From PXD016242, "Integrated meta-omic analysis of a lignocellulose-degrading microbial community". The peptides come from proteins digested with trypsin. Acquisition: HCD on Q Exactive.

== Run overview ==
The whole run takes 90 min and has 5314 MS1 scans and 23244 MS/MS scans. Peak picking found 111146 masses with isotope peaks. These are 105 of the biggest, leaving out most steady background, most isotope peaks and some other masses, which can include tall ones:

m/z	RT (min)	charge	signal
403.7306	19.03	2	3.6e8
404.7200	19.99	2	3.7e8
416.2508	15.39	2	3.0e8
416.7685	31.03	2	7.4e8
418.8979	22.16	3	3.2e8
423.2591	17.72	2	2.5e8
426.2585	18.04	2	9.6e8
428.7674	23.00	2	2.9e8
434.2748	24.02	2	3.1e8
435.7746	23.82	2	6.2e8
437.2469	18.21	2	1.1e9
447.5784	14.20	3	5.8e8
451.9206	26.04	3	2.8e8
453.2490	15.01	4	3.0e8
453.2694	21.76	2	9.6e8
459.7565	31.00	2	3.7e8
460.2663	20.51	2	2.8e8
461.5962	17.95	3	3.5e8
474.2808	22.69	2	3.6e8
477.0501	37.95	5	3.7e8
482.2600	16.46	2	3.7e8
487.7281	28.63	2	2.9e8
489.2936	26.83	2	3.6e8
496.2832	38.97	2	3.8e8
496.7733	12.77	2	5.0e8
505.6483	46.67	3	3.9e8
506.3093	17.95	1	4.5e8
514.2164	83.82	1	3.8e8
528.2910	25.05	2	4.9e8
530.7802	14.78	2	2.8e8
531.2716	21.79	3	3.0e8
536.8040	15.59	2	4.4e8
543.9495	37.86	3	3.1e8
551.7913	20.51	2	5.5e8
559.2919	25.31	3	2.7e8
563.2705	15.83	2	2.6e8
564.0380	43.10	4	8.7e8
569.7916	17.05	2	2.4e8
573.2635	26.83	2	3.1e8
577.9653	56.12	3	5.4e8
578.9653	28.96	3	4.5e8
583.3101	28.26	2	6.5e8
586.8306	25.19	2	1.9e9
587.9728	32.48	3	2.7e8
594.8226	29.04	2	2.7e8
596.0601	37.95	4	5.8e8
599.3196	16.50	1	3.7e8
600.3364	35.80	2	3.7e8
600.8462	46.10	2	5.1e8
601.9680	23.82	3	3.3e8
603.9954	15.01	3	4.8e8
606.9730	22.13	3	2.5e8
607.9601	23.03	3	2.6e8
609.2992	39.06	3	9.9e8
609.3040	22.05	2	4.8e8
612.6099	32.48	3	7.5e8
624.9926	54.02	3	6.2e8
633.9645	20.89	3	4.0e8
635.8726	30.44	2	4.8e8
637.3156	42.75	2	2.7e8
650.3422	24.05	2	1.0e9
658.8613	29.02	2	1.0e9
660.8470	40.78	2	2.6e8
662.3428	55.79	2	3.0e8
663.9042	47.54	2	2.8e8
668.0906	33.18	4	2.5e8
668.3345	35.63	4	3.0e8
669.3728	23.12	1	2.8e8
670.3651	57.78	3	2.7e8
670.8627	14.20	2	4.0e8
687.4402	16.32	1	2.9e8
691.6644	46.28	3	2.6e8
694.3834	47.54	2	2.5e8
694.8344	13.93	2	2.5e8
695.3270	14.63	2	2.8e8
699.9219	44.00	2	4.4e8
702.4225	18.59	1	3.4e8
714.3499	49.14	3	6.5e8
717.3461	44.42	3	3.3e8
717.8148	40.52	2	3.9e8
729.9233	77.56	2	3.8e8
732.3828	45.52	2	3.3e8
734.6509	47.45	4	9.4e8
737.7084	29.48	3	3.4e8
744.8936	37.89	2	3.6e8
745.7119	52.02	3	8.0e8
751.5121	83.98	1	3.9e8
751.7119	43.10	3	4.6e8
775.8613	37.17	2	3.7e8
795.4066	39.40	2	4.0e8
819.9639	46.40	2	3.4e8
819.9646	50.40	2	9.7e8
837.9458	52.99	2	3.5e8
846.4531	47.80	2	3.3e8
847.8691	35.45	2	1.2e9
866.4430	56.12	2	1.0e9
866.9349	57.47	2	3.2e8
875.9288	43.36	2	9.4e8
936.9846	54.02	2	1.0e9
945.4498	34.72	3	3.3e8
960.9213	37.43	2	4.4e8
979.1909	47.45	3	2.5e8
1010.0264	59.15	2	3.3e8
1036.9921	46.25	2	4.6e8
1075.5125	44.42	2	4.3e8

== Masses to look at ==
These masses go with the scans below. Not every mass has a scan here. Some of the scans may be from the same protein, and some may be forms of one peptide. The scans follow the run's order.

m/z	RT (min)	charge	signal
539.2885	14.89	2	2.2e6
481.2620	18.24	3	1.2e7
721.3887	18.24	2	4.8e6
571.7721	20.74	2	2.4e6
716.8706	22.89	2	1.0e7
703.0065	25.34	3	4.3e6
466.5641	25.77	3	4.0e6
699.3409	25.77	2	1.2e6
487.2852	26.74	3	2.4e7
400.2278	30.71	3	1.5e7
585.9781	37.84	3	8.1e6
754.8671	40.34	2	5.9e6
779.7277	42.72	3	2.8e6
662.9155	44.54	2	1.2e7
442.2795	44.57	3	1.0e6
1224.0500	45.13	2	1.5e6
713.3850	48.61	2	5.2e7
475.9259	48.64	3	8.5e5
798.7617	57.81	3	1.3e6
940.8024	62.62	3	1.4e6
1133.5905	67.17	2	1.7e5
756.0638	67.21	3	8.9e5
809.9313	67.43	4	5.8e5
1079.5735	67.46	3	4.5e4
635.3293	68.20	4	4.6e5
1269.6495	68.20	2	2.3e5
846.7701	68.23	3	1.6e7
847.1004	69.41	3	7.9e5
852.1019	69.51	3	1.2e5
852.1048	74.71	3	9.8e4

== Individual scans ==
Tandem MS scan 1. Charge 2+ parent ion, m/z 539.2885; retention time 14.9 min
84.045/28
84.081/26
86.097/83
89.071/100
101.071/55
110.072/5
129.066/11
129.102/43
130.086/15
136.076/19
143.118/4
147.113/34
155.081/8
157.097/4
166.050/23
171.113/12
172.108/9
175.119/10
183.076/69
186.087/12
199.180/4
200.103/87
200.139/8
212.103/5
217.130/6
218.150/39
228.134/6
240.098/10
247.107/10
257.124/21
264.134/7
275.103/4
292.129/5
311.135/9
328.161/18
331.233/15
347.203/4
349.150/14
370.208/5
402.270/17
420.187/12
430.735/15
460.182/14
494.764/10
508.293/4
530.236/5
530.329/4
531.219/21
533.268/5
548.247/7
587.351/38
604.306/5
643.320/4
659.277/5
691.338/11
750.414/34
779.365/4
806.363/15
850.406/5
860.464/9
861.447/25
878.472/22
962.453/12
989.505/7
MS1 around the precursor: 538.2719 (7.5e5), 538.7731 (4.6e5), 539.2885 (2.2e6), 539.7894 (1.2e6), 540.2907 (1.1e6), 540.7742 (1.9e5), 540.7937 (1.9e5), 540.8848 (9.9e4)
What each peak is:
84.05 imm Q-NH3
84.08 imm K-NH3
86.10 imm L/I
101.07 imm Q
129.10 y1-H2O
130.09 y1-NH3
136.08 imm Y
147.11 y1
172.11 a2
183.08 b2-NH3
186.09 int. GQ
200.10 b2
200.14 y2-H2O
218.15 y2
257.12 int. QQ
264.13 int. QY-CO
292.13 int. QY
311.14 b3-NH3
328.16 b3
331.23 y3
349.15 int. QYG
370.21 int. GQAI
402.27 y4
420.19 int. QQY
530.24 b5-H2O
530.33 y5
531.22 b5-NH3
548.25 b5
587.35 y6
659.28 b6-NH3
750.41 y7
861.45 y8-NH3
878.47 y8
989.51 y9-NH3
Possible sequences:
- AQQYGQAIAK | high

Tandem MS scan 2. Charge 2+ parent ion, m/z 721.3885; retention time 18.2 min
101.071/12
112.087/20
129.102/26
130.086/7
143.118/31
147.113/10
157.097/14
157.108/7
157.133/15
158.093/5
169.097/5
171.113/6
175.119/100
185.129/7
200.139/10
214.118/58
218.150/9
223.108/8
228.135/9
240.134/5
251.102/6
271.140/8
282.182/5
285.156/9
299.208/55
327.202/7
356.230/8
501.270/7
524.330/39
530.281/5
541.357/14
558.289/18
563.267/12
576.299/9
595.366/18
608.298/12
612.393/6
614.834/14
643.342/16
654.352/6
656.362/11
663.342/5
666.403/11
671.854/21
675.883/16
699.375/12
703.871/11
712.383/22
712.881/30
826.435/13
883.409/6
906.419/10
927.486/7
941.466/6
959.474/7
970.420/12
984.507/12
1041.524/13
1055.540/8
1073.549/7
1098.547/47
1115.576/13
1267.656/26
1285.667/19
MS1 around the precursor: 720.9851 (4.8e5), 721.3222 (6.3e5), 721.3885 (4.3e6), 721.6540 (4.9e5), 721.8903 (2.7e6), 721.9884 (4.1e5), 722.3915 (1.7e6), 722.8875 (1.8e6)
What each peak is:
112.09 imm R-NH3
129.10 a2
143.12 int. GI-CO
157.10 b2
157.11 y1-H2O
158.09 y1-NH3
169.10 int. AP
171.11 int. GI
175.12 y1
214.12 b3
228.14 int. GGI
240.13 int. AAP
282.18 int. APL
285.16 int. GGIG
299.21 a4
327.20 b4
501.27 y9++
524.33 y4-NH3
541.36 y4
558.29 y11++
595.37 y5-NH3
612.39 y5
614.83 y12++
643.34 y13++
663.34 y14-NH3++
666.40 y6-NH3
671.85 y14++
712.38 precursor-H2O++
712.88 precursor-NH3++
826.44 y7-NH3
883.41 b11-H2O
927.49 y8-NH3
984.51 y9-NH3
1041.52 y10-NH3
1098.55 y11-NH3
1115.58 y11
1267.66 b14
1285.67 y13
Possible sequences:
- VGGIGGGTC[Carbamidomethyl]AAPLRR | high

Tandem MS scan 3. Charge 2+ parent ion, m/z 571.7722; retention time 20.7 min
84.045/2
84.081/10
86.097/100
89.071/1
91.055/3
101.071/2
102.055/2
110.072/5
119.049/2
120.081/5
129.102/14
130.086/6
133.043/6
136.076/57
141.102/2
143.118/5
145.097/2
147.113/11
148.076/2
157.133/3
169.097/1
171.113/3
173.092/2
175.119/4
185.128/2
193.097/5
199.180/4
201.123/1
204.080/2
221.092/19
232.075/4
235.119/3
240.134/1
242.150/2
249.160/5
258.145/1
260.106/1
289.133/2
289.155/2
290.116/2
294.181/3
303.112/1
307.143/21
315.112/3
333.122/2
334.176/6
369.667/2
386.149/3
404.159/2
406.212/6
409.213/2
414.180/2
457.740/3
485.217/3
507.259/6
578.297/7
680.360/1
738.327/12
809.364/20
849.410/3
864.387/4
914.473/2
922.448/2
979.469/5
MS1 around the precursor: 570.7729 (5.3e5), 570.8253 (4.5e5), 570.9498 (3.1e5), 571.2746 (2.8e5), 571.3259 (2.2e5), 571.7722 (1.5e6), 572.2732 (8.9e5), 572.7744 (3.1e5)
What each peak is:
84.08 imm K-NH3
86.10 imm L/I
129.10 y1-H2O
130.09 y1-NH3
133.04 imm C(cam)
136.08 imm Y
143.12 int. GI-CO
145.10 int. AT-CO
147.11 y1
157.13 int. IA-CO
171.11 int. GI
173.09 int. AT
185.13 int. IA
193.10 a2
201.12 int. TV
204.08 int. AC[Carbamidomethyl]-CO
221.09 b2
232.08 int. AC[Carbamidomethyl]
242.15 int. GIA
260.11 int. VC[Carbamidomethyl]
289.13 y2-H2O
290.12 y2-NH3
303.11 int. AC[Carbamidomethyl]A
307.14 y2
315.11 int. C[Carbamidomethyl]AT-H2O
333.12 int. C[Carbamidomethyl]AT
334.18 b3
369.67 y6++
404.16 int. AC[Carbamidomethyl]AT
406.21 y3
507.26 y4
578.30 y5
738.33 y6
809.36 y7
922.45 y8
979.47 y9
Possible sequences:
- YGIAC[Carbamidomethyl]ATVC[Carbamidomethyl]K | high

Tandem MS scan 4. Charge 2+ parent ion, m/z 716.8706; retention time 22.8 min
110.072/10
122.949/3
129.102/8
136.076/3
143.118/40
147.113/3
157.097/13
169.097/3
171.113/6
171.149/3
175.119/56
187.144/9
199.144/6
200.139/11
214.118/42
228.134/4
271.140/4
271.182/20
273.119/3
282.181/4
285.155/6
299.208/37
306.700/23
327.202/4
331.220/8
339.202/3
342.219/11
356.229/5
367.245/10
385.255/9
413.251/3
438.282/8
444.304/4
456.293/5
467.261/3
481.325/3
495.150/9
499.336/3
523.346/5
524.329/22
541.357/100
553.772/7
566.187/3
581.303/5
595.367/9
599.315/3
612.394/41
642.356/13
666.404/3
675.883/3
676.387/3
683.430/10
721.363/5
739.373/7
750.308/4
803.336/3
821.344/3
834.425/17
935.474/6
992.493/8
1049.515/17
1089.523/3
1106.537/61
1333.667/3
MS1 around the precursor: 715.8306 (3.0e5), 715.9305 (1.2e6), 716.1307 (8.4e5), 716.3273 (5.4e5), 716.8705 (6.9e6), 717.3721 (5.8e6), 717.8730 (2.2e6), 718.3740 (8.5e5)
Against scan 2, the neutral mass is about 9.04 Da lighter. Recurring here: that scan's b2, b3, b4, y1, y4 and y5. Moved by the same mass, divided by the ion's charge: scan 2's y11 to 1106.54, y11++ to 553.77.
What each peak is:
129.10 a2
143.12 int. GI-CO
157.10 b2
169.10 int. AP
171.11 int. GI
175.12 y1
214.12 b3
228.13 int. GGI
273.12 int. GGGT
282.18 int. APL
285.16 int. GGIG
299.21 a4
327.20 b4
331.22 y2
367.25 int. PLR
438.28 int. APLR
444.30 y3
523.35 y4-H2O
524.33 y4-NH3
541.36 y4
553.77 y11++
581.30 b8-H2O
595.37 y5-NH3
599.32 b8
612.39 y5
666.40 y6-NH3
683.43 y6
750.31 b9
803.34 b10-H2O
821.34 b10
834.43 y7
935.47 y8
992.49 y9
1049.52 y10
1106.54 y11
1333.67 y14
Possible sequences:
- VGGIGGGTC[Trioxidation]AAPLRR | fairly high

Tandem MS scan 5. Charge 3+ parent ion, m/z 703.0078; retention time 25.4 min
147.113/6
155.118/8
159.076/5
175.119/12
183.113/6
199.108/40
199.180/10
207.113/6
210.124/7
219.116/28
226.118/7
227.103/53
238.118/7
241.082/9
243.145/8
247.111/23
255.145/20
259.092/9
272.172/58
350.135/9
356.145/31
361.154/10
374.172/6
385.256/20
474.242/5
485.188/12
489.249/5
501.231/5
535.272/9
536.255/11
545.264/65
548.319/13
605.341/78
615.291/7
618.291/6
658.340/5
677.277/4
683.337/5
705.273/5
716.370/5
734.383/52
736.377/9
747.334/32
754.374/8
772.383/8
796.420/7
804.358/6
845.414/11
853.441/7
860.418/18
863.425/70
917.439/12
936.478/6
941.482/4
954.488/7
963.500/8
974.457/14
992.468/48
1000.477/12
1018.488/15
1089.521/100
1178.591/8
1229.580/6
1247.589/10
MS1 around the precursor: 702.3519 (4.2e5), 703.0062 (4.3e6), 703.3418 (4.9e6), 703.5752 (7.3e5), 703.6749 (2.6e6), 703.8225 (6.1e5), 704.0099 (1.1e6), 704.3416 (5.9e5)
What each peak is:
159.08 int. GT
175.12 y1
183.11 b2-CH4SO
199.11 int. TP
219.12 a2
227.10 int. PE
241.08 int. EE-H2O
243.15 int. NK
247.11 b2
255.15 y2-NH3
259.09 int. EE
272.17 y2
350.14 int. EGY
356.15 int. PEE
361.15 b3
374.17 b6++
385.26 y3
485.19 int. PEEE
489.25 b4
501.23 b9-NH3++
536.26 y9-H2O++
545.26 y9++
548.32 y4
605.34 y5
615.29 y11-H2O++
618.29 b5
683.34 b6-CH4SO
705.27 int. PEEEGY
716.37 y6-H2O
734.38 y6
747.33 b6
796.42 b7-CH4SO
845.41 y7-H2O
853.44 b8-CH4SO
860.42 b7
863.43 y7
917.44 b8
954.49 b9-CH4SO
974.46 y8-H2O
992.47 y8
1000.48 b9-H2O
1018.49 b9
1089.52 y9
1229.58 y11-H2O
1247.59 y11
Possible sequences:
- M[Oxidation]VNKEEIGTPEEEGYIPR | high

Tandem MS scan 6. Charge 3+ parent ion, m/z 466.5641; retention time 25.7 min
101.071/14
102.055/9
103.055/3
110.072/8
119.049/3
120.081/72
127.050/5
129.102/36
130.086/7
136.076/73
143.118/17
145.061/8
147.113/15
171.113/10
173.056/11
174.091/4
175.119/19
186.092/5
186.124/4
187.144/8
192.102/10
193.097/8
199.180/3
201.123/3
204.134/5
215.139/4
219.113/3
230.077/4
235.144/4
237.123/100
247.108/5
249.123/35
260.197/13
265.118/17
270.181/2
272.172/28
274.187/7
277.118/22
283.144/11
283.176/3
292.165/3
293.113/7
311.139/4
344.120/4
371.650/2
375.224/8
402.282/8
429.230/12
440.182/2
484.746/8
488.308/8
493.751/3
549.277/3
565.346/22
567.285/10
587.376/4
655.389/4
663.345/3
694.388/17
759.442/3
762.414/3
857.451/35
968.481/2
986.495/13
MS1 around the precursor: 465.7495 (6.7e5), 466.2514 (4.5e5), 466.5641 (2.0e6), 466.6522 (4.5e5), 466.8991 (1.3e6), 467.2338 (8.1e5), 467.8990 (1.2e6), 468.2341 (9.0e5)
What each peak is:
102.06 imm E
120.08 imm F
136.08 imm Y
175.12 y1
237.12 a2
247.11 b2-H2O
249.12 int. FE-CO
265.12 b2
274.19 y2
277.12 int. FE
283.14 int. YF-CO
283.18 y4++
292.17 int. YK
293.11 int. EY
311.14 int. YF
402.28 y3
429.23 y6++
440.18 int. YFE
484.75 y7-H2O++
493.75 y7++
565.35 y4
567.29 y8++
694.39 y5
857.45 y6
968.48 y7-H2O
986.50 y7
Possible sequences:
- TYFEYEYKVR | high
Looks chimeric with: DGGNVIDLK (2+, m/z 465.75): y1 147.11, b2 173.06, b3 230.08, y2 260.20, b4 344.12, y3 375.22, y4 488.31, y5 587.38

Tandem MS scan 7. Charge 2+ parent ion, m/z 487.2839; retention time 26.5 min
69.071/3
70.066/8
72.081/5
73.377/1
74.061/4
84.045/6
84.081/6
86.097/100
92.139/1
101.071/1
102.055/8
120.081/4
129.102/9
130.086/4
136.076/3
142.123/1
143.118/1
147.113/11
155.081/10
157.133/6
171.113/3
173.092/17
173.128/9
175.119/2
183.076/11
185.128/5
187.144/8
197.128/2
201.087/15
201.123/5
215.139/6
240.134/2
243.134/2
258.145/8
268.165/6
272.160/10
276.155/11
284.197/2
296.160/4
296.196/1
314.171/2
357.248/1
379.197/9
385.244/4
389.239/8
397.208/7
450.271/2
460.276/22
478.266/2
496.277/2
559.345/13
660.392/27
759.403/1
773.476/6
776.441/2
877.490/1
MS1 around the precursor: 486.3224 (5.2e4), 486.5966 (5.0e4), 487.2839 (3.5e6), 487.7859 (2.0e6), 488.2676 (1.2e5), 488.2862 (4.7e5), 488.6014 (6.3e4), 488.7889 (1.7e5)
What each peak is: none
Possible sequences: no confident match

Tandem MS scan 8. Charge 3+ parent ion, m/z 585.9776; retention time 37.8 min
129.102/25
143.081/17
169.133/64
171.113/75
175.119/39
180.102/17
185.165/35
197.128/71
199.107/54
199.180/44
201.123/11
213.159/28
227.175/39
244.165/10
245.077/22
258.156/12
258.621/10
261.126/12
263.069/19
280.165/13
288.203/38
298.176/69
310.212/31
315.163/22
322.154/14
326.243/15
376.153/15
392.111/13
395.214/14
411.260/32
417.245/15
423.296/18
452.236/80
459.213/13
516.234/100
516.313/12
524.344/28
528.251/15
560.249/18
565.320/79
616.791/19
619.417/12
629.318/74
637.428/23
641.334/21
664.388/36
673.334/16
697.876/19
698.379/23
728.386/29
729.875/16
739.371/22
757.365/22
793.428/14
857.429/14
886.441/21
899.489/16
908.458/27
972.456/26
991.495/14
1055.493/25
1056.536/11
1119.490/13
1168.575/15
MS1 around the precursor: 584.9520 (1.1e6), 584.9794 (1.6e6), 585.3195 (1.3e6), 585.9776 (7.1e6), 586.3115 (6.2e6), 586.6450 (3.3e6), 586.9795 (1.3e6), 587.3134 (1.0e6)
What each peak is:
169.13 int. PV-CO
171.11 a2
175.12 y1
185.17 int. VI-CO
197.13 int. PV
199.11 b2
199.18 int. IL-CO
213.16 int. VI
227.18 int. IL
245.08 int. DE
258.16 y2-CH4SO
258.62 y4++
261.13 int. LM[Oxidation]
263.07 int. M[Oxidation]D
280.17 b3-H2O
298.18 b3
310.21 int. PVI
315.16 y5++
322.15 y2
326.24 int. VIL
376.15 int. LM[Oxidation]D
392.11 int. M[Oxidation]DE
395.21 y3-CH4SO
411.26 b4
423.30 int. PVIL
452.24 y4-CH4SO
459.21 y3
516.23 y4
524.34 b5
528.25 y9-CH4SO++
560.25 y9++
565.32 y5-CH4SO
616.79 y10++
619.42 b6-H2O
629.32 y5
637.43 b6
641.33 y11-CH4SO++
664.39 y6-CH4SO
673.33 y11++
697.88 y12-CH4SO++
698.38 y12-CH4SO++ M+1
728.39 y6
729.88 y12++
793.43 y7-CH4SO
857.43 y7
899.49 b8
908.46 y8-CH4SO
972.46 y8
1055.49 y9-CH4SO
1119.49 y9
1168.58 y10-CH4SO
Possible sequences:
- TPVILLM[Oxidation]DEVIGHM[Oxidation]R | high

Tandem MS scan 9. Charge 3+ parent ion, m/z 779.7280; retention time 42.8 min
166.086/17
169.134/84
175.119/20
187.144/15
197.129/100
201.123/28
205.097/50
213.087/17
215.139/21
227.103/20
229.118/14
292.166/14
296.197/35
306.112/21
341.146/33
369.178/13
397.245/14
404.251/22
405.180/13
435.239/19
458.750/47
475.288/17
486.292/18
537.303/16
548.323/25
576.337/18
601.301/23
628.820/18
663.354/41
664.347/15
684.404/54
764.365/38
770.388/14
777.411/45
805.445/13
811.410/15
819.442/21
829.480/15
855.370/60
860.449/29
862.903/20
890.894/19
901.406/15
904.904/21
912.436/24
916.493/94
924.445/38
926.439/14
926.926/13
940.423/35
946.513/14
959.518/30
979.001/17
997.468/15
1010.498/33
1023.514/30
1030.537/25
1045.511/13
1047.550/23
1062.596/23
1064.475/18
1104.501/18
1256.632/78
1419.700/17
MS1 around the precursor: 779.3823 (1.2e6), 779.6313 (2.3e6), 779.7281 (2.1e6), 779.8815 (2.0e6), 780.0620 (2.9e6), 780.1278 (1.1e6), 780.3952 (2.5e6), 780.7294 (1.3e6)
What each peak is:
205.10 b2
296.20 int. PVV
306.11 int. TGM[Oxidation]
341.15 int. PEN
369.18 int. PGVD
397.25 int. PVVT
405.18 int. VTGM[Oxidation]
435.24 y3
458.75 y8++
548.32 y4
601.30 int. PVVTGM[Oxidation]
628.82 y11++
663.35 y5
819.44 y7
862.90 y15++
912.44 y16++
916.49 y8
1010.50 y18++
1030.54 y9
1256.63 y11
1419.70 y12
Possible sequences:
- FGIPVVTGM[Oxidation]YPENPGVDLC[Carbamidomethyl]KK | high
Looks chimeric with: KYGFFEEYKTDDADVAIVVM[Oxidation]NSTAGTVK (4+, m/z 779.38): b2 292.17, y4 404.25, y5 475.29, y6 576.34, y8 777.41, b7 901.41, y9 924.45, y10 1023.51, b8 1064.48

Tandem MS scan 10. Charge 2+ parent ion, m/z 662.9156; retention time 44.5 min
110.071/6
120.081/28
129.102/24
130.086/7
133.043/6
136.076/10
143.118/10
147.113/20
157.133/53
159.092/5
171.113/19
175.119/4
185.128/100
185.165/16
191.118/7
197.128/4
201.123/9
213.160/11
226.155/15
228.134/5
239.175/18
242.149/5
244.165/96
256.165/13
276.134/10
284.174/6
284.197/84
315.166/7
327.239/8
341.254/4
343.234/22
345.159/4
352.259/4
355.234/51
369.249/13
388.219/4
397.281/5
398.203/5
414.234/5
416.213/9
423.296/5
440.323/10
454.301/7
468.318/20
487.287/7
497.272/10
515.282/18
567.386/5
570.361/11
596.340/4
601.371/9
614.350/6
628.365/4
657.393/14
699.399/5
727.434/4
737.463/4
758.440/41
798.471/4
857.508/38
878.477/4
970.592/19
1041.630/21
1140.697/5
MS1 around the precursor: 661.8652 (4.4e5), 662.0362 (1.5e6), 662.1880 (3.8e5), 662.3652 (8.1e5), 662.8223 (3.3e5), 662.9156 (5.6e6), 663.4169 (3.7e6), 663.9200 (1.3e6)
What each peak is:
129.10 y1-H2O
130.09 y1-NH3
143.12 int. VA-CO
147.11 y1
157.13 a2
171.11 int. VA
185.13 b2
185.17 int. LV-CO
197.13 int. VP
201.12 int. VT
213.16 int. LV
226.16 y2-H2O
228.13 int. GGI
244.17 y2
284.20 b3
315.17 int. SGGI
327.24 a4
343.23 y3
355.23 b4
397.28 int. LVAL
440.32 a5
468.32 b5
567.39 b6
570.36 y6
657.39 y7
758.44 y8
857.51 y9
970.59 y10
1041.63 y11
1140.70 y12
Possible sequences:
- ALVALVTSGGIVPK | high

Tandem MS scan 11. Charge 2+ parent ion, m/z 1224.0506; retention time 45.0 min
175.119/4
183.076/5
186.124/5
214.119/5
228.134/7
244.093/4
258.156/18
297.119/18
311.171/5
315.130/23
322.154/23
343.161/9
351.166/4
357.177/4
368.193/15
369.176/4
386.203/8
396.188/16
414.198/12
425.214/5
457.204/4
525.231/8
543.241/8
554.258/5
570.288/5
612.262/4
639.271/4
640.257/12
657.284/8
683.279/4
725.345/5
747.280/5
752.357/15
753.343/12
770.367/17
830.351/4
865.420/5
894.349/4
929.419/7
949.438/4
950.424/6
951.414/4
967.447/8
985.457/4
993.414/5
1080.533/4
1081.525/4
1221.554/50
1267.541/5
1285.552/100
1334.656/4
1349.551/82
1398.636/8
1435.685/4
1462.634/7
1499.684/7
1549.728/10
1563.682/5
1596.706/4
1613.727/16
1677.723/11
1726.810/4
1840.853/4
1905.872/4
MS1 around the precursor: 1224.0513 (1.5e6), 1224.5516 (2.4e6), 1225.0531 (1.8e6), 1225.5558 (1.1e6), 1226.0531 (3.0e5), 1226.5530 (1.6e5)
What each peak is:
175.12 y1
183.08 b2-H2O
186.12 int. NV-CO
214.12 int. NV
228.13 int. NI
244.09 int. EN
258.16 y2-CH4SO
297.12 b3-H2O
315.13 b3
322.15 y2
343.16 int. NVE
357.18 int. ENI
386.20 a4
396.19 b4-H2O
414.20 b4
457.20 int. NVEN
525.23 b5-H2O
543.24 b5
639.27 b6-H2O
640.26 b6-NH3
657.28 b6
683.28 y5-CH4SO
747.28 y5
752.36 b7-H2O
753.34 b7-NH3
770.37 b7
830.35 y6-CH4SO
894.35 y6
929.42 y7-CH4SO
967.45 b9-H2O
985.46 b9
993.41 y7
1080.53 b10-H2O
1081.53 b10-NH3
1285.55 y11-CH4SO
1349.55 y11
1398.64 y12-CH4SO
1462.63 y12
1499.68 y13-CH4SO
1563.68 y13
1613.73 y14-CH4SO
1677.72 y14
1726.81 y15-CH4SO
1840.85 y16-CH4SO
Possible sequences:
- EANVENINTIPGSDVFYM[Oxidation]DM[Oxidation]R | high

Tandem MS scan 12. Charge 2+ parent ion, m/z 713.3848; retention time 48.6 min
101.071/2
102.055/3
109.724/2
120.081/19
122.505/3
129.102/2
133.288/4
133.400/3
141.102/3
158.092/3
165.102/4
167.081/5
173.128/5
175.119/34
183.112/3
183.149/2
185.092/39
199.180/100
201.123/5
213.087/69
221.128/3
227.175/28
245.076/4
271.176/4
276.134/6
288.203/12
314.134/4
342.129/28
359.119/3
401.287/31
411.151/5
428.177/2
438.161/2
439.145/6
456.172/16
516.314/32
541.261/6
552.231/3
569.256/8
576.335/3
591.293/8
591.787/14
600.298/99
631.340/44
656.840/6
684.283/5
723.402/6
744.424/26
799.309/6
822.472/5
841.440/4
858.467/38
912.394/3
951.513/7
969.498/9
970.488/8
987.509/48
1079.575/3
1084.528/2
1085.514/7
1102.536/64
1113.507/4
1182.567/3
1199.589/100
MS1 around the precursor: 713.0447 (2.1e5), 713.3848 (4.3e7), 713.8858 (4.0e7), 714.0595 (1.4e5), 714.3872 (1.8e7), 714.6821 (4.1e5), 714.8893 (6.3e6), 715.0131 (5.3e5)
What each peak is:
102.06 imm E
158.09 y1-NH3
175.12 y1
185.09 int. PD-CO
199.18 a2
213.09 int. PD
227.18 b2
245.08 int. DE
271.18 y2-NH3
288.20 y2
342.13 int. PDE
359.12 int. DEN
401.29 y3
456.17 int. PDEN
516.31 y4
569.26 int. PDENL
591.29 y10-H2O++
591.79 y10-NH3++
600.30 y10++
631.34 y5
656.84 y11++
684.28 int. PDENLD
744.42 y6
841.44 y7-NH3
858.47 y7
969.50 y8-H2O
970.49 y8-NH3
987.51 y8
1084.53 y9-H2O
1085.51 y9-NH3
1102.54 y9
1182.57 y10-NH3
1199.59 y10
Possible sequences:
- ILPDENLDDILR | high
Looks chimeric with: VTFQEVFSQTLK (2+, m/z 713.89): b2 201.12, y5 576.34, y6 723.40, y7 822.47, y8 951.51, y9 1079.58

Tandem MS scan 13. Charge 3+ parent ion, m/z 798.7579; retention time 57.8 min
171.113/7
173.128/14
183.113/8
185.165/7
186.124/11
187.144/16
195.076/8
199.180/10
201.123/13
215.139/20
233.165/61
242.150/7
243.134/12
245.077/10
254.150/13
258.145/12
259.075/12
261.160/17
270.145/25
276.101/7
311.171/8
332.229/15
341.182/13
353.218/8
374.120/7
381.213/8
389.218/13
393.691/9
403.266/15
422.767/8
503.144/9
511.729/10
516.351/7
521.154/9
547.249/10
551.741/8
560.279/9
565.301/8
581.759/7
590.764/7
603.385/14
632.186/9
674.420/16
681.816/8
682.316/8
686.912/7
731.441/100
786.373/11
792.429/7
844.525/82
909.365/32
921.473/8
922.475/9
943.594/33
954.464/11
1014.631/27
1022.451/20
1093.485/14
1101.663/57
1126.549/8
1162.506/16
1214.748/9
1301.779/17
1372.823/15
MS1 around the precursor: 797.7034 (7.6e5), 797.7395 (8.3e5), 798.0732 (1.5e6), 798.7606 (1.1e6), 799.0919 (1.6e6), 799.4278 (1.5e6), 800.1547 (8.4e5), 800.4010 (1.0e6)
What each peak is:
171.11 int. IG
173.13 int. SL-CO
183.11 int. SL-H2O
186.12 int. GK
201.12 int. SL
215.14 int. EI-CO
233.17 a2
242.15 int. IQ
243.13 int. EI
245.08 int. ED
258.15 int. ASV
261.16 b2
276.10 int. QM[Oxidation]
332.23 y3
374.12 int. EDE
389.22 b3
403.27 y4
422.77 y9++
516.35 y5
521.15 int. M[Oxidation]EDE
603.39 y6
674.42 y7
686.91 y15++
731.44 y8
844.53 y9
909.37 b7
1022.45 b8
1093.49 b9
1162.51 b10-H2O
1214.75 y13
1301.78 y14
1372.82 y15
Possible sequences:
- FIQM[Oxidation]EDEIASVSAIIGASLAGKK | high

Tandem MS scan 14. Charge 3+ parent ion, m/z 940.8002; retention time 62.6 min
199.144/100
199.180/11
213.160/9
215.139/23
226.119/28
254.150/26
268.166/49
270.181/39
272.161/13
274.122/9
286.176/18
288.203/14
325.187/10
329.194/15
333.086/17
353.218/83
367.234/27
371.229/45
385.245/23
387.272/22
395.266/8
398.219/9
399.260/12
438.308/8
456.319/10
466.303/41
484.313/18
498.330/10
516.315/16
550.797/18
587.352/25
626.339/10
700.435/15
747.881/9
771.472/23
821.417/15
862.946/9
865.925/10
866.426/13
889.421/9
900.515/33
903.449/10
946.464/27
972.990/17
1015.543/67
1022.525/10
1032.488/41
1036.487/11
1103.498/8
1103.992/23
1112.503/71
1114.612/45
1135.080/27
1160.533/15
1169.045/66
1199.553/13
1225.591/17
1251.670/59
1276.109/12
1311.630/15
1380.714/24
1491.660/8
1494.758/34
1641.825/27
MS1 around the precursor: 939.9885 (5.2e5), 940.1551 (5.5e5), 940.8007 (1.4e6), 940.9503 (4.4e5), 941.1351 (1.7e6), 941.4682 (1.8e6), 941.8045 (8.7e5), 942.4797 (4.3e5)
What each peak is:
199.14 b2
213.16 int. VL
215.14 int. TI
254.15 int. VAT-H2O
268.17 int. ATI-H2O
270.18 b3
272.16 int. VAT
274.12 int. IC[Carbamidomethyl]
286.18 int. ATI
288.20 y2
333.09 int. C[Carbamidomethyl]GD
353.22 b4-H2O
371.23 b4
385.25 int. VATI
387.27 y3
399.26 int. ATII
456.32 a5
466.30 b5-H2O
484.31 b5
516.32 y4
587.35 y5
626.34 y11++
700.44 y6
747.88 y13++
771.47 y7
821.42 y14++
900.52 y8
946.46 y16++
1015.54 y9
1032.49 y18++
1103.50 y19-H2O++
1103.99 y19-NH3++
1112.50 y19++
1114.61 y10
1160.53 y20-NH3++
1169.05 y20++
1225.59 y21++
1251.67 y11
1276.11 y22++
1311.63 y23++
1380.71 y12
1494.76 y13
1641.83 y14
Possible sequences:
- VVATIIC[Carbamidomethyl]GDSYFNEHVDEALAEVLR | high

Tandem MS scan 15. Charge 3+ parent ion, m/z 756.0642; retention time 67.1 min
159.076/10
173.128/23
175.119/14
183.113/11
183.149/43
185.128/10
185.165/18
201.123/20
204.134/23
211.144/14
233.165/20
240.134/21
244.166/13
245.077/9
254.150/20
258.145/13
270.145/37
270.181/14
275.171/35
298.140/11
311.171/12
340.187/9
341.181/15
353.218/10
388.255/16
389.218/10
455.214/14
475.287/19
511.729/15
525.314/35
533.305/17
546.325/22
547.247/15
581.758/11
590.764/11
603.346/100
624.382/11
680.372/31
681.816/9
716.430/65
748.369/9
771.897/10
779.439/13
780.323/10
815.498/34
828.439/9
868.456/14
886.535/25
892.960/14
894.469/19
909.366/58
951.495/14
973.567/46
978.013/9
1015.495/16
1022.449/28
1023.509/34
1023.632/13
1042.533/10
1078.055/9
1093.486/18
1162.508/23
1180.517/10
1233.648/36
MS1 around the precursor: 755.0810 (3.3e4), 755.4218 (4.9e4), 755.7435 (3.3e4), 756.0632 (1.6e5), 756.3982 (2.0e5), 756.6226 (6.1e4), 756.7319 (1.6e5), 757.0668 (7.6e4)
Relative to scan 13, this peptide measures about 128.08 Da lighter. Shared peaks include scan 13's b3, b7, b8 and b9. Shifted by that mass: that scan's y8 to 603.35 (y7 here), y9 to 716.43 (y8 here).
What each peak is:
204.13 y2
233.17 a2
258.15 y3-NH3
275.17 y3
388.26 y4
389.22 b3
475.29 y5
546.33 y6
603.35 y7
716.43 y8
780.32 b6
909.37 b7
1022.45 b8
1093.49 b9
1162.51 b10-H2O
1180.52 b10
Possible sequences:
- FIQM[Oxidation]EDEIASVSAIIGASLAGK | high

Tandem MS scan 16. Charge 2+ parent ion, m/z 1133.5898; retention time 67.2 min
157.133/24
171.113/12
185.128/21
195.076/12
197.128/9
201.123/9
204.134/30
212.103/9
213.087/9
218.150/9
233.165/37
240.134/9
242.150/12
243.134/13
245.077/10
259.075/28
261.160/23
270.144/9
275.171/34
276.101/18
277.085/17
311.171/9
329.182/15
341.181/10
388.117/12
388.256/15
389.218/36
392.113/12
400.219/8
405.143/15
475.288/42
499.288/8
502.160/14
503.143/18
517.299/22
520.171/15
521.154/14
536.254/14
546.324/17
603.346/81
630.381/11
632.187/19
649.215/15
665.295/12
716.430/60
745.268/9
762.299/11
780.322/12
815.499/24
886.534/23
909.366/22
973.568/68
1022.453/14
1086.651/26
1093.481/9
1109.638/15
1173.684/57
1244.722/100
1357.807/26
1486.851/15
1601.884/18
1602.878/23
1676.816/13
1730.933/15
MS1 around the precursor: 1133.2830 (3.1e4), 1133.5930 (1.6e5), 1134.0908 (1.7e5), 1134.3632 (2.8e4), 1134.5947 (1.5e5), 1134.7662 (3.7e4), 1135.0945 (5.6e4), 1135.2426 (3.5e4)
The same neutral mass as scan 15, at another charge and at about the same time. Shared peaks include scan 15's b9, y2, y3, y4, y5, y6, y7 and y8.
What each peak is:
157.13 int. IA-CO
171.11 int. IG
185.13 int. IA
201.12 int. SL
204.13 y2
233.17 a2
242.15 int. IQ
243.13 int. EI
245.08 int. ED
259.08 int. M[Oxidation]E-H2O
261.16 b2
275.17 y3
276.10 int. QM[Oxidation]
277.09 int. M[Oxidation]E
329.18 int. IGAS
388.26 y4
389.22 b3
392.11 int. M[Oxidation]ED
405.14 int. QM[Oxidation]E
475.29 y5
520.17 int. QM[Oxidation]ED
521.15 int. M[Oxidation]EDE
536.25 b4
546.32 y6
603.35 y7
665.30 b5
716.43 y8
780.32 b6
909.37 b7
1022.45 b8
1086.65 y12
1093.48 b9
1173.68 y13
1244.72 y14
1357.81 y15
1486.85 y16
1601.88 y17
1602.88 y17 M+1
1730.93 y18
Possible sequences:
- FIQM[Oxidation]EDEIASVSAIIGASLAGK | high

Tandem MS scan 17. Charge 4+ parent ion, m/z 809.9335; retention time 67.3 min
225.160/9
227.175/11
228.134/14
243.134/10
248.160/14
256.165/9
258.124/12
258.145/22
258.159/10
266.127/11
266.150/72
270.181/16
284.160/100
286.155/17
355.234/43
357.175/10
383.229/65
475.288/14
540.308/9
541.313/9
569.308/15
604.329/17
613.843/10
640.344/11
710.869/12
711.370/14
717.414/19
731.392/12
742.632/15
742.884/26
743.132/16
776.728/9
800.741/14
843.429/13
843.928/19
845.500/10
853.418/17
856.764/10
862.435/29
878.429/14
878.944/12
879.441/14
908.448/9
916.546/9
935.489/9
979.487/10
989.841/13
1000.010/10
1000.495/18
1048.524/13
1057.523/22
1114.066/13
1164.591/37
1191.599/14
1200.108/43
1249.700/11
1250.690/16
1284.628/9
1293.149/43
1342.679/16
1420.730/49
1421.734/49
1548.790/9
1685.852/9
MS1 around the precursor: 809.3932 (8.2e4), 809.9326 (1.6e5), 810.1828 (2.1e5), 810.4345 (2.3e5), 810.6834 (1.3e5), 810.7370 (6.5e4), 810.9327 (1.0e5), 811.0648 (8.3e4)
What each peak is:
248.16 y2
266.15 int. PSV-H2O
270.18 b3
284.16 int. PSV
357.18 int. IEN
383.23 int. PSVV
475.29 y4
540.31 y9++
569.31 int. PSVVW
604.33 y5
640.34 int. PSVVWA
710.87 y12++
711.37 y12++ M+1
717.41 y6
742.63 y26++++
742.88 y26++++ M+1
743.13 y26++++ M+2
776.73 y20+++
843.43 y14++
843.93 y14++ M+1
862.44 y22+++
878.94 y15++
879.44 y15++ M+1
916.55 y8
935.49 y16++
989.84 y26+++
1000.01 y17++
1048.52 y18-H2O++
1057.52 y18++
1114.07 y19++
1164.59 y20++
1191.60 y21-NH3++
1200.11 y21++
1284.63 y22-NH3++
1293.15 y22++
1342.68 y23++
1420.73 y12
1421.73 y12 M+1
1548.79 y13
1685.85 y14
Possible sequences:
- VGIPSVVWATIDELAHQPDEYAKIENLTK | fairly high

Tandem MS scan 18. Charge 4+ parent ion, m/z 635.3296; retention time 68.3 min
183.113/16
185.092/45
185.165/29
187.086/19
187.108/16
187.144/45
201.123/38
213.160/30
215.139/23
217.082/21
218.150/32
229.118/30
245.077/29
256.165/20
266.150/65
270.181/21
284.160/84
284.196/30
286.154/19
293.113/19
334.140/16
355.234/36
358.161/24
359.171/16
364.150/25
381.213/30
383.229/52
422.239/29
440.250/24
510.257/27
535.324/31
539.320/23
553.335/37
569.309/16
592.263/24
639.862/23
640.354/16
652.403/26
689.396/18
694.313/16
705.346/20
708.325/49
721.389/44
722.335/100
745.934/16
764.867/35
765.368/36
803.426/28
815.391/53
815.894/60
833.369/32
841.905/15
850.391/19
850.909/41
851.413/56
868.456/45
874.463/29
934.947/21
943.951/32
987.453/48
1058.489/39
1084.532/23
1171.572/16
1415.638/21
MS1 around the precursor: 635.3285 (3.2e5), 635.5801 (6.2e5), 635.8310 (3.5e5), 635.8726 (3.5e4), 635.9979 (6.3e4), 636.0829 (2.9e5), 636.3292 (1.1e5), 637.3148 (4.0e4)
Against scan 17, this peptide measures about 698.42 Da lighter. Shared peaks include that scan's b3. Moved by the same mass, divided by the ion's charge: scan 17's y13 to 850.39 (y7 here), y14 to 987.45 (y8 here), y18++ to 708.33 (y12++ here), y19++ to 764.87 (y13++ here), y20++ to 815.39 (y14++ here).
What each peak is:
201.12 y2-NH3
218.15 y2
266.15 int. PSV-H2O
270.18 b3
284.16 int. PSV
358.16 int. IDE
359.17 int. WAT
364.15 int. EYA
381.21 y3
383.23 int. PSVV
510.26 y4
535.32 b6-H2O
553.34 b6
569.31 int. PSVVW
652.40 b7
708.33 y12++
722.34 y6
764.87 y13++
765.37 y13++ M+1
815.39 y14++
815.89 y14++ M+1
833.37 y7-NH3
841.91 y15-H2O++
850.39 y7
850.91 y15++
851.41 y15++ M+1
934.95 y16-H2O++
943.95 y16++
987.45 y8
1058.49 y9
1171.57 y10
1415.64 y12
Possible sequences:
- VGIPSVVWATIDELAHQPDEYAK | high

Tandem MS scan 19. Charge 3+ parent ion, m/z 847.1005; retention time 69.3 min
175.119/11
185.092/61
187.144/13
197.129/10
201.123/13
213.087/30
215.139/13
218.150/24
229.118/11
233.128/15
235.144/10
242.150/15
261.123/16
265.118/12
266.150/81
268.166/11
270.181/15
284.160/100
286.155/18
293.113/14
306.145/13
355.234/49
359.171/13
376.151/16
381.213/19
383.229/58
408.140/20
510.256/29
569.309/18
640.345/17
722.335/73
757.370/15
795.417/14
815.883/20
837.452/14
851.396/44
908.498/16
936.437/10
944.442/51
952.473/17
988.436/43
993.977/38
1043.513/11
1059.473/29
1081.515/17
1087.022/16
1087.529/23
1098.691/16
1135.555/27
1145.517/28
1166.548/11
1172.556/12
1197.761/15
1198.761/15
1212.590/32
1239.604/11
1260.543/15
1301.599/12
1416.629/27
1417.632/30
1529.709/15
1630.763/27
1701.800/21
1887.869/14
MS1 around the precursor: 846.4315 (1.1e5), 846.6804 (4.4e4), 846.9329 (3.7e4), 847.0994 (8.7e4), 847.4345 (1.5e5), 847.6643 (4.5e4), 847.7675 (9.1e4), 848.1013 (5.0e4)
Relative to scan 18, the neutral mass is about 0.99 Da heavier. Recurring here: scan 18's b3, y2, y3, y4 and y6. Shifted by that mass, divided by the ion's charge: that scan's y8 to 988.44, y9 to 1059.47, y10 to 1172.56, y12 to 1416.63, y14++ to 815.88.
What each peak is:
201.12 y2-NH3
218.15 y2
266.15 int. PSV-H2O
268.17 int. GIP
270.18 b3
284.16 int. PSV
359.17 int. WAT
381.21 y3
383.23 int. PSVV
408.14 int. DEY
510.26 y4
569.31 int. PSVVW
640.35 int. PSVVWA
722.34 y6
757.37 y20+++
815.88 y14++
851.40 y15++
944.44 y16++
988.44 y8
993.98 y17++
1043.51 y18++
1059.47 y9
1087.02 y19++
1087.53 y19++ M+1
1135.56 y20++
1172.56 y10
1301.60 y11
1416.63 y12
1417.63 y12 M+1
1529.71 y13
1630.76 y14
1701.80 y15
1887.87 y16
Possible sequences:
- VGIPSVVWATIDELAHQ[Deamidated]PDEYAK | high

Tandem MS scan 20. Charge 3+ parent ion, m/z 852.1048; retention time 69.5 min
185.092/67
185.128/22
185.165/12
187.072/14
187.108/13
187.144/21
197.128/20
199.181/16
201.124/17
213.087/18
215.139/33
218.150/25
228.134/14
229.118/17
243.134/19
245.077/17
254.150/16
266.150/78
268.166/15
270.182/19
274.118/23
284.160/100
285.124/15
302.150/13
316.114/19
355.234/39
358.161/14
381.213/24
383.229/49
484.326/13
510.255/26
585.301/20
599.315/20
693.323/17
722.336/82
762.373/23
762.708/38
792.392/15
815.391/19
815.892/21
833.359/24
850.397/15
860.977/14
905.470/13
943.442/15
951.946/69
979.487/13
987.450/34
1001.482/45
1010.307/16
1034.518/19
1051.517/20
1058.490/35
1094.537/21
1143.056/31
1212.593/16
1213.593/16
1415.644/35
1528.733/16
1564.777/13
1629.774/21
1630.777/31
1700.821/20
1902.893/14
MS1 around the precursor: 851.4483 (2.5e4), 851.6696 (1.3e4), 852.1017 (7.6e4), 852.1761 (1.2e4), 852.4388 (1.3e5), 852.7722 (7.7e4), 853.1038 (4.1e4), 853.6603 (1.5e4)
Relative to scan 18, this peptide measures about 16.00 Da heavier. Recurring here: that scan's y3, y4, y6, y7, y8, y9, y12 and y14++. Moved by the same mass, divided by the ion's charge: that scan's y16++ to 951.95.
What each peak is:
201.12 y2-NH3
218.15 y2
266.15 int. PSV-H2O
268.17 int. GIP
270.18 b3
284.16 int. PSV
358.16 int. IDE
381.21 y3
383.23 int. PSVV
510.26 y4
585.30 int. PSVVW[Oxidation]
722.34 y6
762.37 y20+++
762.71 y20+++ M+1
815.39 y14++
815.89 y14++ M+1
833.36 y7-NH3
850.40 y7
943.44 y16-NH3++
951.95 y16++
987.45 y8
1001.48 y17++
1058.49 y9
1094.54 y19++
1143.06 y20++
1415.64 y12
1528.73 y13
1629.77 y14
1630.78 y14 M+1
1700.82 y15
1902.89 y16
Possible sequences:
- VGIPSVVW[Oxidation]ATIDELAHQPDEYAK | fairly high

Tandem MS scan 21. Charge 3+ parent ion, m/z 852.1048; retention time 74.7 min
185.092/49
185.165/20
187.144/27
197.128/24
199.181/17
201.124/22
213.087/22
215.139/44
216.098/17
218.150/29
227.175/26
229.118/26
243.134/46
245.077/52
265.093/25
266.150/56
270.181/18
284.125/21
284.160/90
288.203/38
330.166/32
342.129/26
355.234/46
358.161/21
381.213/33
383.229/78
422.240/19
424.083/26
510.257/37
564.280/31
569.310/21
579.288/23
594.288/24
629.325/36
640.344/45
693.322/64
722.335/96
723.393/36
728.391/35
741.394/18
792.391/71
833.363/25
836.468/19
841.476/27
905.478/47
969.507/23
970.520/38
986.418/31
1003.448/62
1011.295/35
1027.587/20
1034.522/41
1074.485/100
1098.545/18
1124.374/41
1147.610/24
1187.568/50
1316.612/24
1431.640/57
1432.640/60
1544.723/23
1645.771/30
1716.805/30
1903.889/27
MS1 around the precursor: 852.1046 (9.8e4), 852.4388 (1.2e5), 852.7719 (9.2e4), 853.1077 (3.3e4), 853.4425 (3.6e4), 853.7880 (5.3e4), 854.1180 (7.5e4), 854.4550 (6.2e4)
Same precursor as scan 20, but 5 min later. A modification may sit on another residue here, which would move the fragments between the two sites. Shared peaks include that scan's b3, y2, y3, y4 and y6.
What each peak is:
201.12 y2-NH3
218.15 y2
266.15 int. PSV-H2O
270.18 b3
284.16 int. PSV
330.17 int. TID
342.13 int. PDE
358.16 int. IDE
381.21 y3
383.23 int. PSVV
510.26 y4
569.31 int. PSVVW
594.29 y10++
640.34 int. PSVVWA
722.34 y6
833.36 y7-NH3
986.42 y8-NH3
1003.45 y8
1074.49 y9
1187.57 y10
1316.61 y11
1431.64 y12
1432.64 y12 M+1
1544.72 y13
1645.77 y14
1716.81 y15
Possible sequences:
- VGIPSVVWATIDELAH[Oxidation]QPDEYAK | medium

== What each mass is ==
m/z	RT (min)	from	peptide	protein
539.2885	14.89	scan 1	AQQYGQAIAK	Glycine reductase complex component B subunit gamma (Selenoprotein PB gamma) (B5Y746)
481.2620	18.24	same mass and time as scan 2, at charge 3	VGGIGGGTC[Carbamidomethyl]AAPLRR	Succinyl-diaminopimelate desuccinylase (B5Y767)
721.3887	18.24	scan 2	VGGIGGGTC[Carbamidomethyl]AAPLRR	Succinyl-diaminopimelate desuccinylase (B5Y767)
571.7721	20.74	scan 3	YGIAC[Carbamidomethyl]ATVC[Carbamidomethyl]K	Glycine reductase complex component B subunit gamma (Selenoprotein PB gamma) (B5Y746)
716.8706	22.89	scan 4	VGGIGGGTC[Trioxidation]AAPLRR	Succinyl-diaminopimelate desuccinylase (B5Y767)
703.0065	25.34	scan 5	M[Oxidation]VNKEEIGTPEEEGYIPR	Glycine reductase complex component B subunit gamma (Selenoprotein PB gamma) (B5Y746)
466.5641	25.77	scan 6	TYFEYEYKVR	Succinyl-diaminopimelate desuccinylase (B5Y767)
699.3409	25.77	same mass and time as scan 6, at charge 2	TYFEYEYKVR	Succinyl-diaminopimelate desuccinylase (B5Y767)
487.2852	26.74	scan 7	unknown	-
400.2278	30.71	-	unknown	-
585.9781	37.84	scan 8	TPVILLM[Oxidation]DEVIGHM[Oxidation]R	2-oxoglutarate ferredoxin oxidoreductase, alpha subunit (A0A1H3CVS1)
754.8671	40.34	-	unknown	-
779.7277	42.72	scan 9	FGIPVVTGM[Oxidation]YPENPGVDLC[Carbamidomethyl]KK	Glycine reductase complex component B subunit gamma (Selenoprotein PB gamma) (B5Y746)
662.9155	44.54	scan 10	ALVALVTSGGIVPK	Glycine reductase complex component B subunit gamma (Selenoprotein PB gamma) (B5Y746)
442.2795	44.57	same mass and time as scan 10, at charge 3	ALVALVTSGGIVPK	Glycine reductase complex component B subunit gamma (Selenoprotein PB gamma) (B5Y746)
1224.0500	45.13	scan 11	EANVENINTIPGSDVFYM[Oxidation]DM[Oxidation]R	Succinyl-diaminopimelate desuccinylase (B5Y767)
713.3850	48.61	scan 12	ILPDENLDDILR	Succinyl-diaminopimelate desuccinylase (B5Y767)
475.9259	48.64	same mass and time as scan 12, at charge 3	ILPDENLDDILR	Succinyl-diaminopimelate desuccinylase (B5Y767)
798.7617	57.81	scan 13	FIQM[Oxidation]EDEIASVSAIIGASLAGKK	2-oxoglutarate ferredoxin oxidoreductase, alpha subunit (A0A1H3CVS1)
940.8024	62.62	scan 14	VVATIIC[Carbamidomethyl]GDSYFNEHVDEALAEVLR	Glycine reductase complex component B subunit gamma (Selenoprotein PB gamma) (B5Y746)
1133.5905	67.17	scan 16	FIQM[Oxidation]EDEIASVSAIIGASLAGK	2-oxoglutarate ferredoxin oxidoreductase, alpha subunit (A0A1H3CVS1)
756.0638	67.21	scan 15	FIQM[Oxidation]EDEIASVSAIIGASLAGK	2-oxoglutarate ferredoxin oxidoreductase, alpha subunit (A0A1H3CVS1)
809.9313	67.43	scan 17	VGIPSVVWATIDELAHQPDEYAKIENLTK	Succinyl-diaminopimelate desuccinylase (B5Y767)
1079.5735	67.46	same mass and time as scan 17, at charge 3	VGIPSVVWATIDELAHQPDEYAKIENLTK	Succinyl-diaminopimelate desuccinylase (B5Y767)
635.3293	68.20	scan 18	VGIPSVVWATIDELAHQPDEYAK	Succinyl-diaminopimelate desuccinylase (B5Y767)
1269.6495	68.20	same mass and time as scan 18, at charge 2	VGIPSVVWATIDELAHQPDEYAK	Succinyl-diaminopimelate desuccinylase (B5Y767)
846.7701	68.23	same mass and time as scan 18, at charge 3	VGIPSVVWATIDELAHQPDEYAK	Succinyl-diaminopimelate desuccinylase (B5Y767)
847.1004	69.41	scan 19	VGIPSVVWATIDELAHQ[Deamidated]PDEYAK	Succinyl-diaminopimelate desuccinylase (B5Y767)
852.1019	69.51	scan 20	VGIPSVVW[Oxidation]ATIDELAHQPDEYAK	Succinyl-diaminopimelate desuccinylase (B5Y767)
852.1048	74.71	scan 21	VGIPSVVWATIDELAH[Oxidation]QPDEYAK (uncertain)	Succinyl-diaminopimelate desuccinylase (B5Y767), if the peptide is right

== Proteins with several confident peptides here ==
- Scans 1, 3, 5, 9, 10 and 14: 6 peptides of Glycine reductase complex component B subunit gamma (Selenoprotein PB gamma) (COPRO5265_0224, B5Y746, Coprothermobacter proteolyticus). These scans cover residues 48-72, 93-102, 108-128, 156-173, 226-239 and 323-332 of its 435 residues.
- Scans 2, 4, 6, 11, 12, 17, 18, 19 and 20: 6 peptides of Succinyl-diaminopimelate desuccinylase (COPRO5265_0246, B5Y767, Coprothermobacter proteolyticus). These scans cover residues 263-295, 302-311 and 350-393 of its 406 residues. Scan 21 may belong here too.
- Scans 8, 13, 15 and 16: 3 peptides of 2-oxoglutarate ferredoxin oxidoreductase, alpha subunit (SAMN05660923_02564, A0A1H3CVS1, Tepidimicrobium xylanilyticum). These scans cover residues 53-75 and 165-179 of its 380 residues.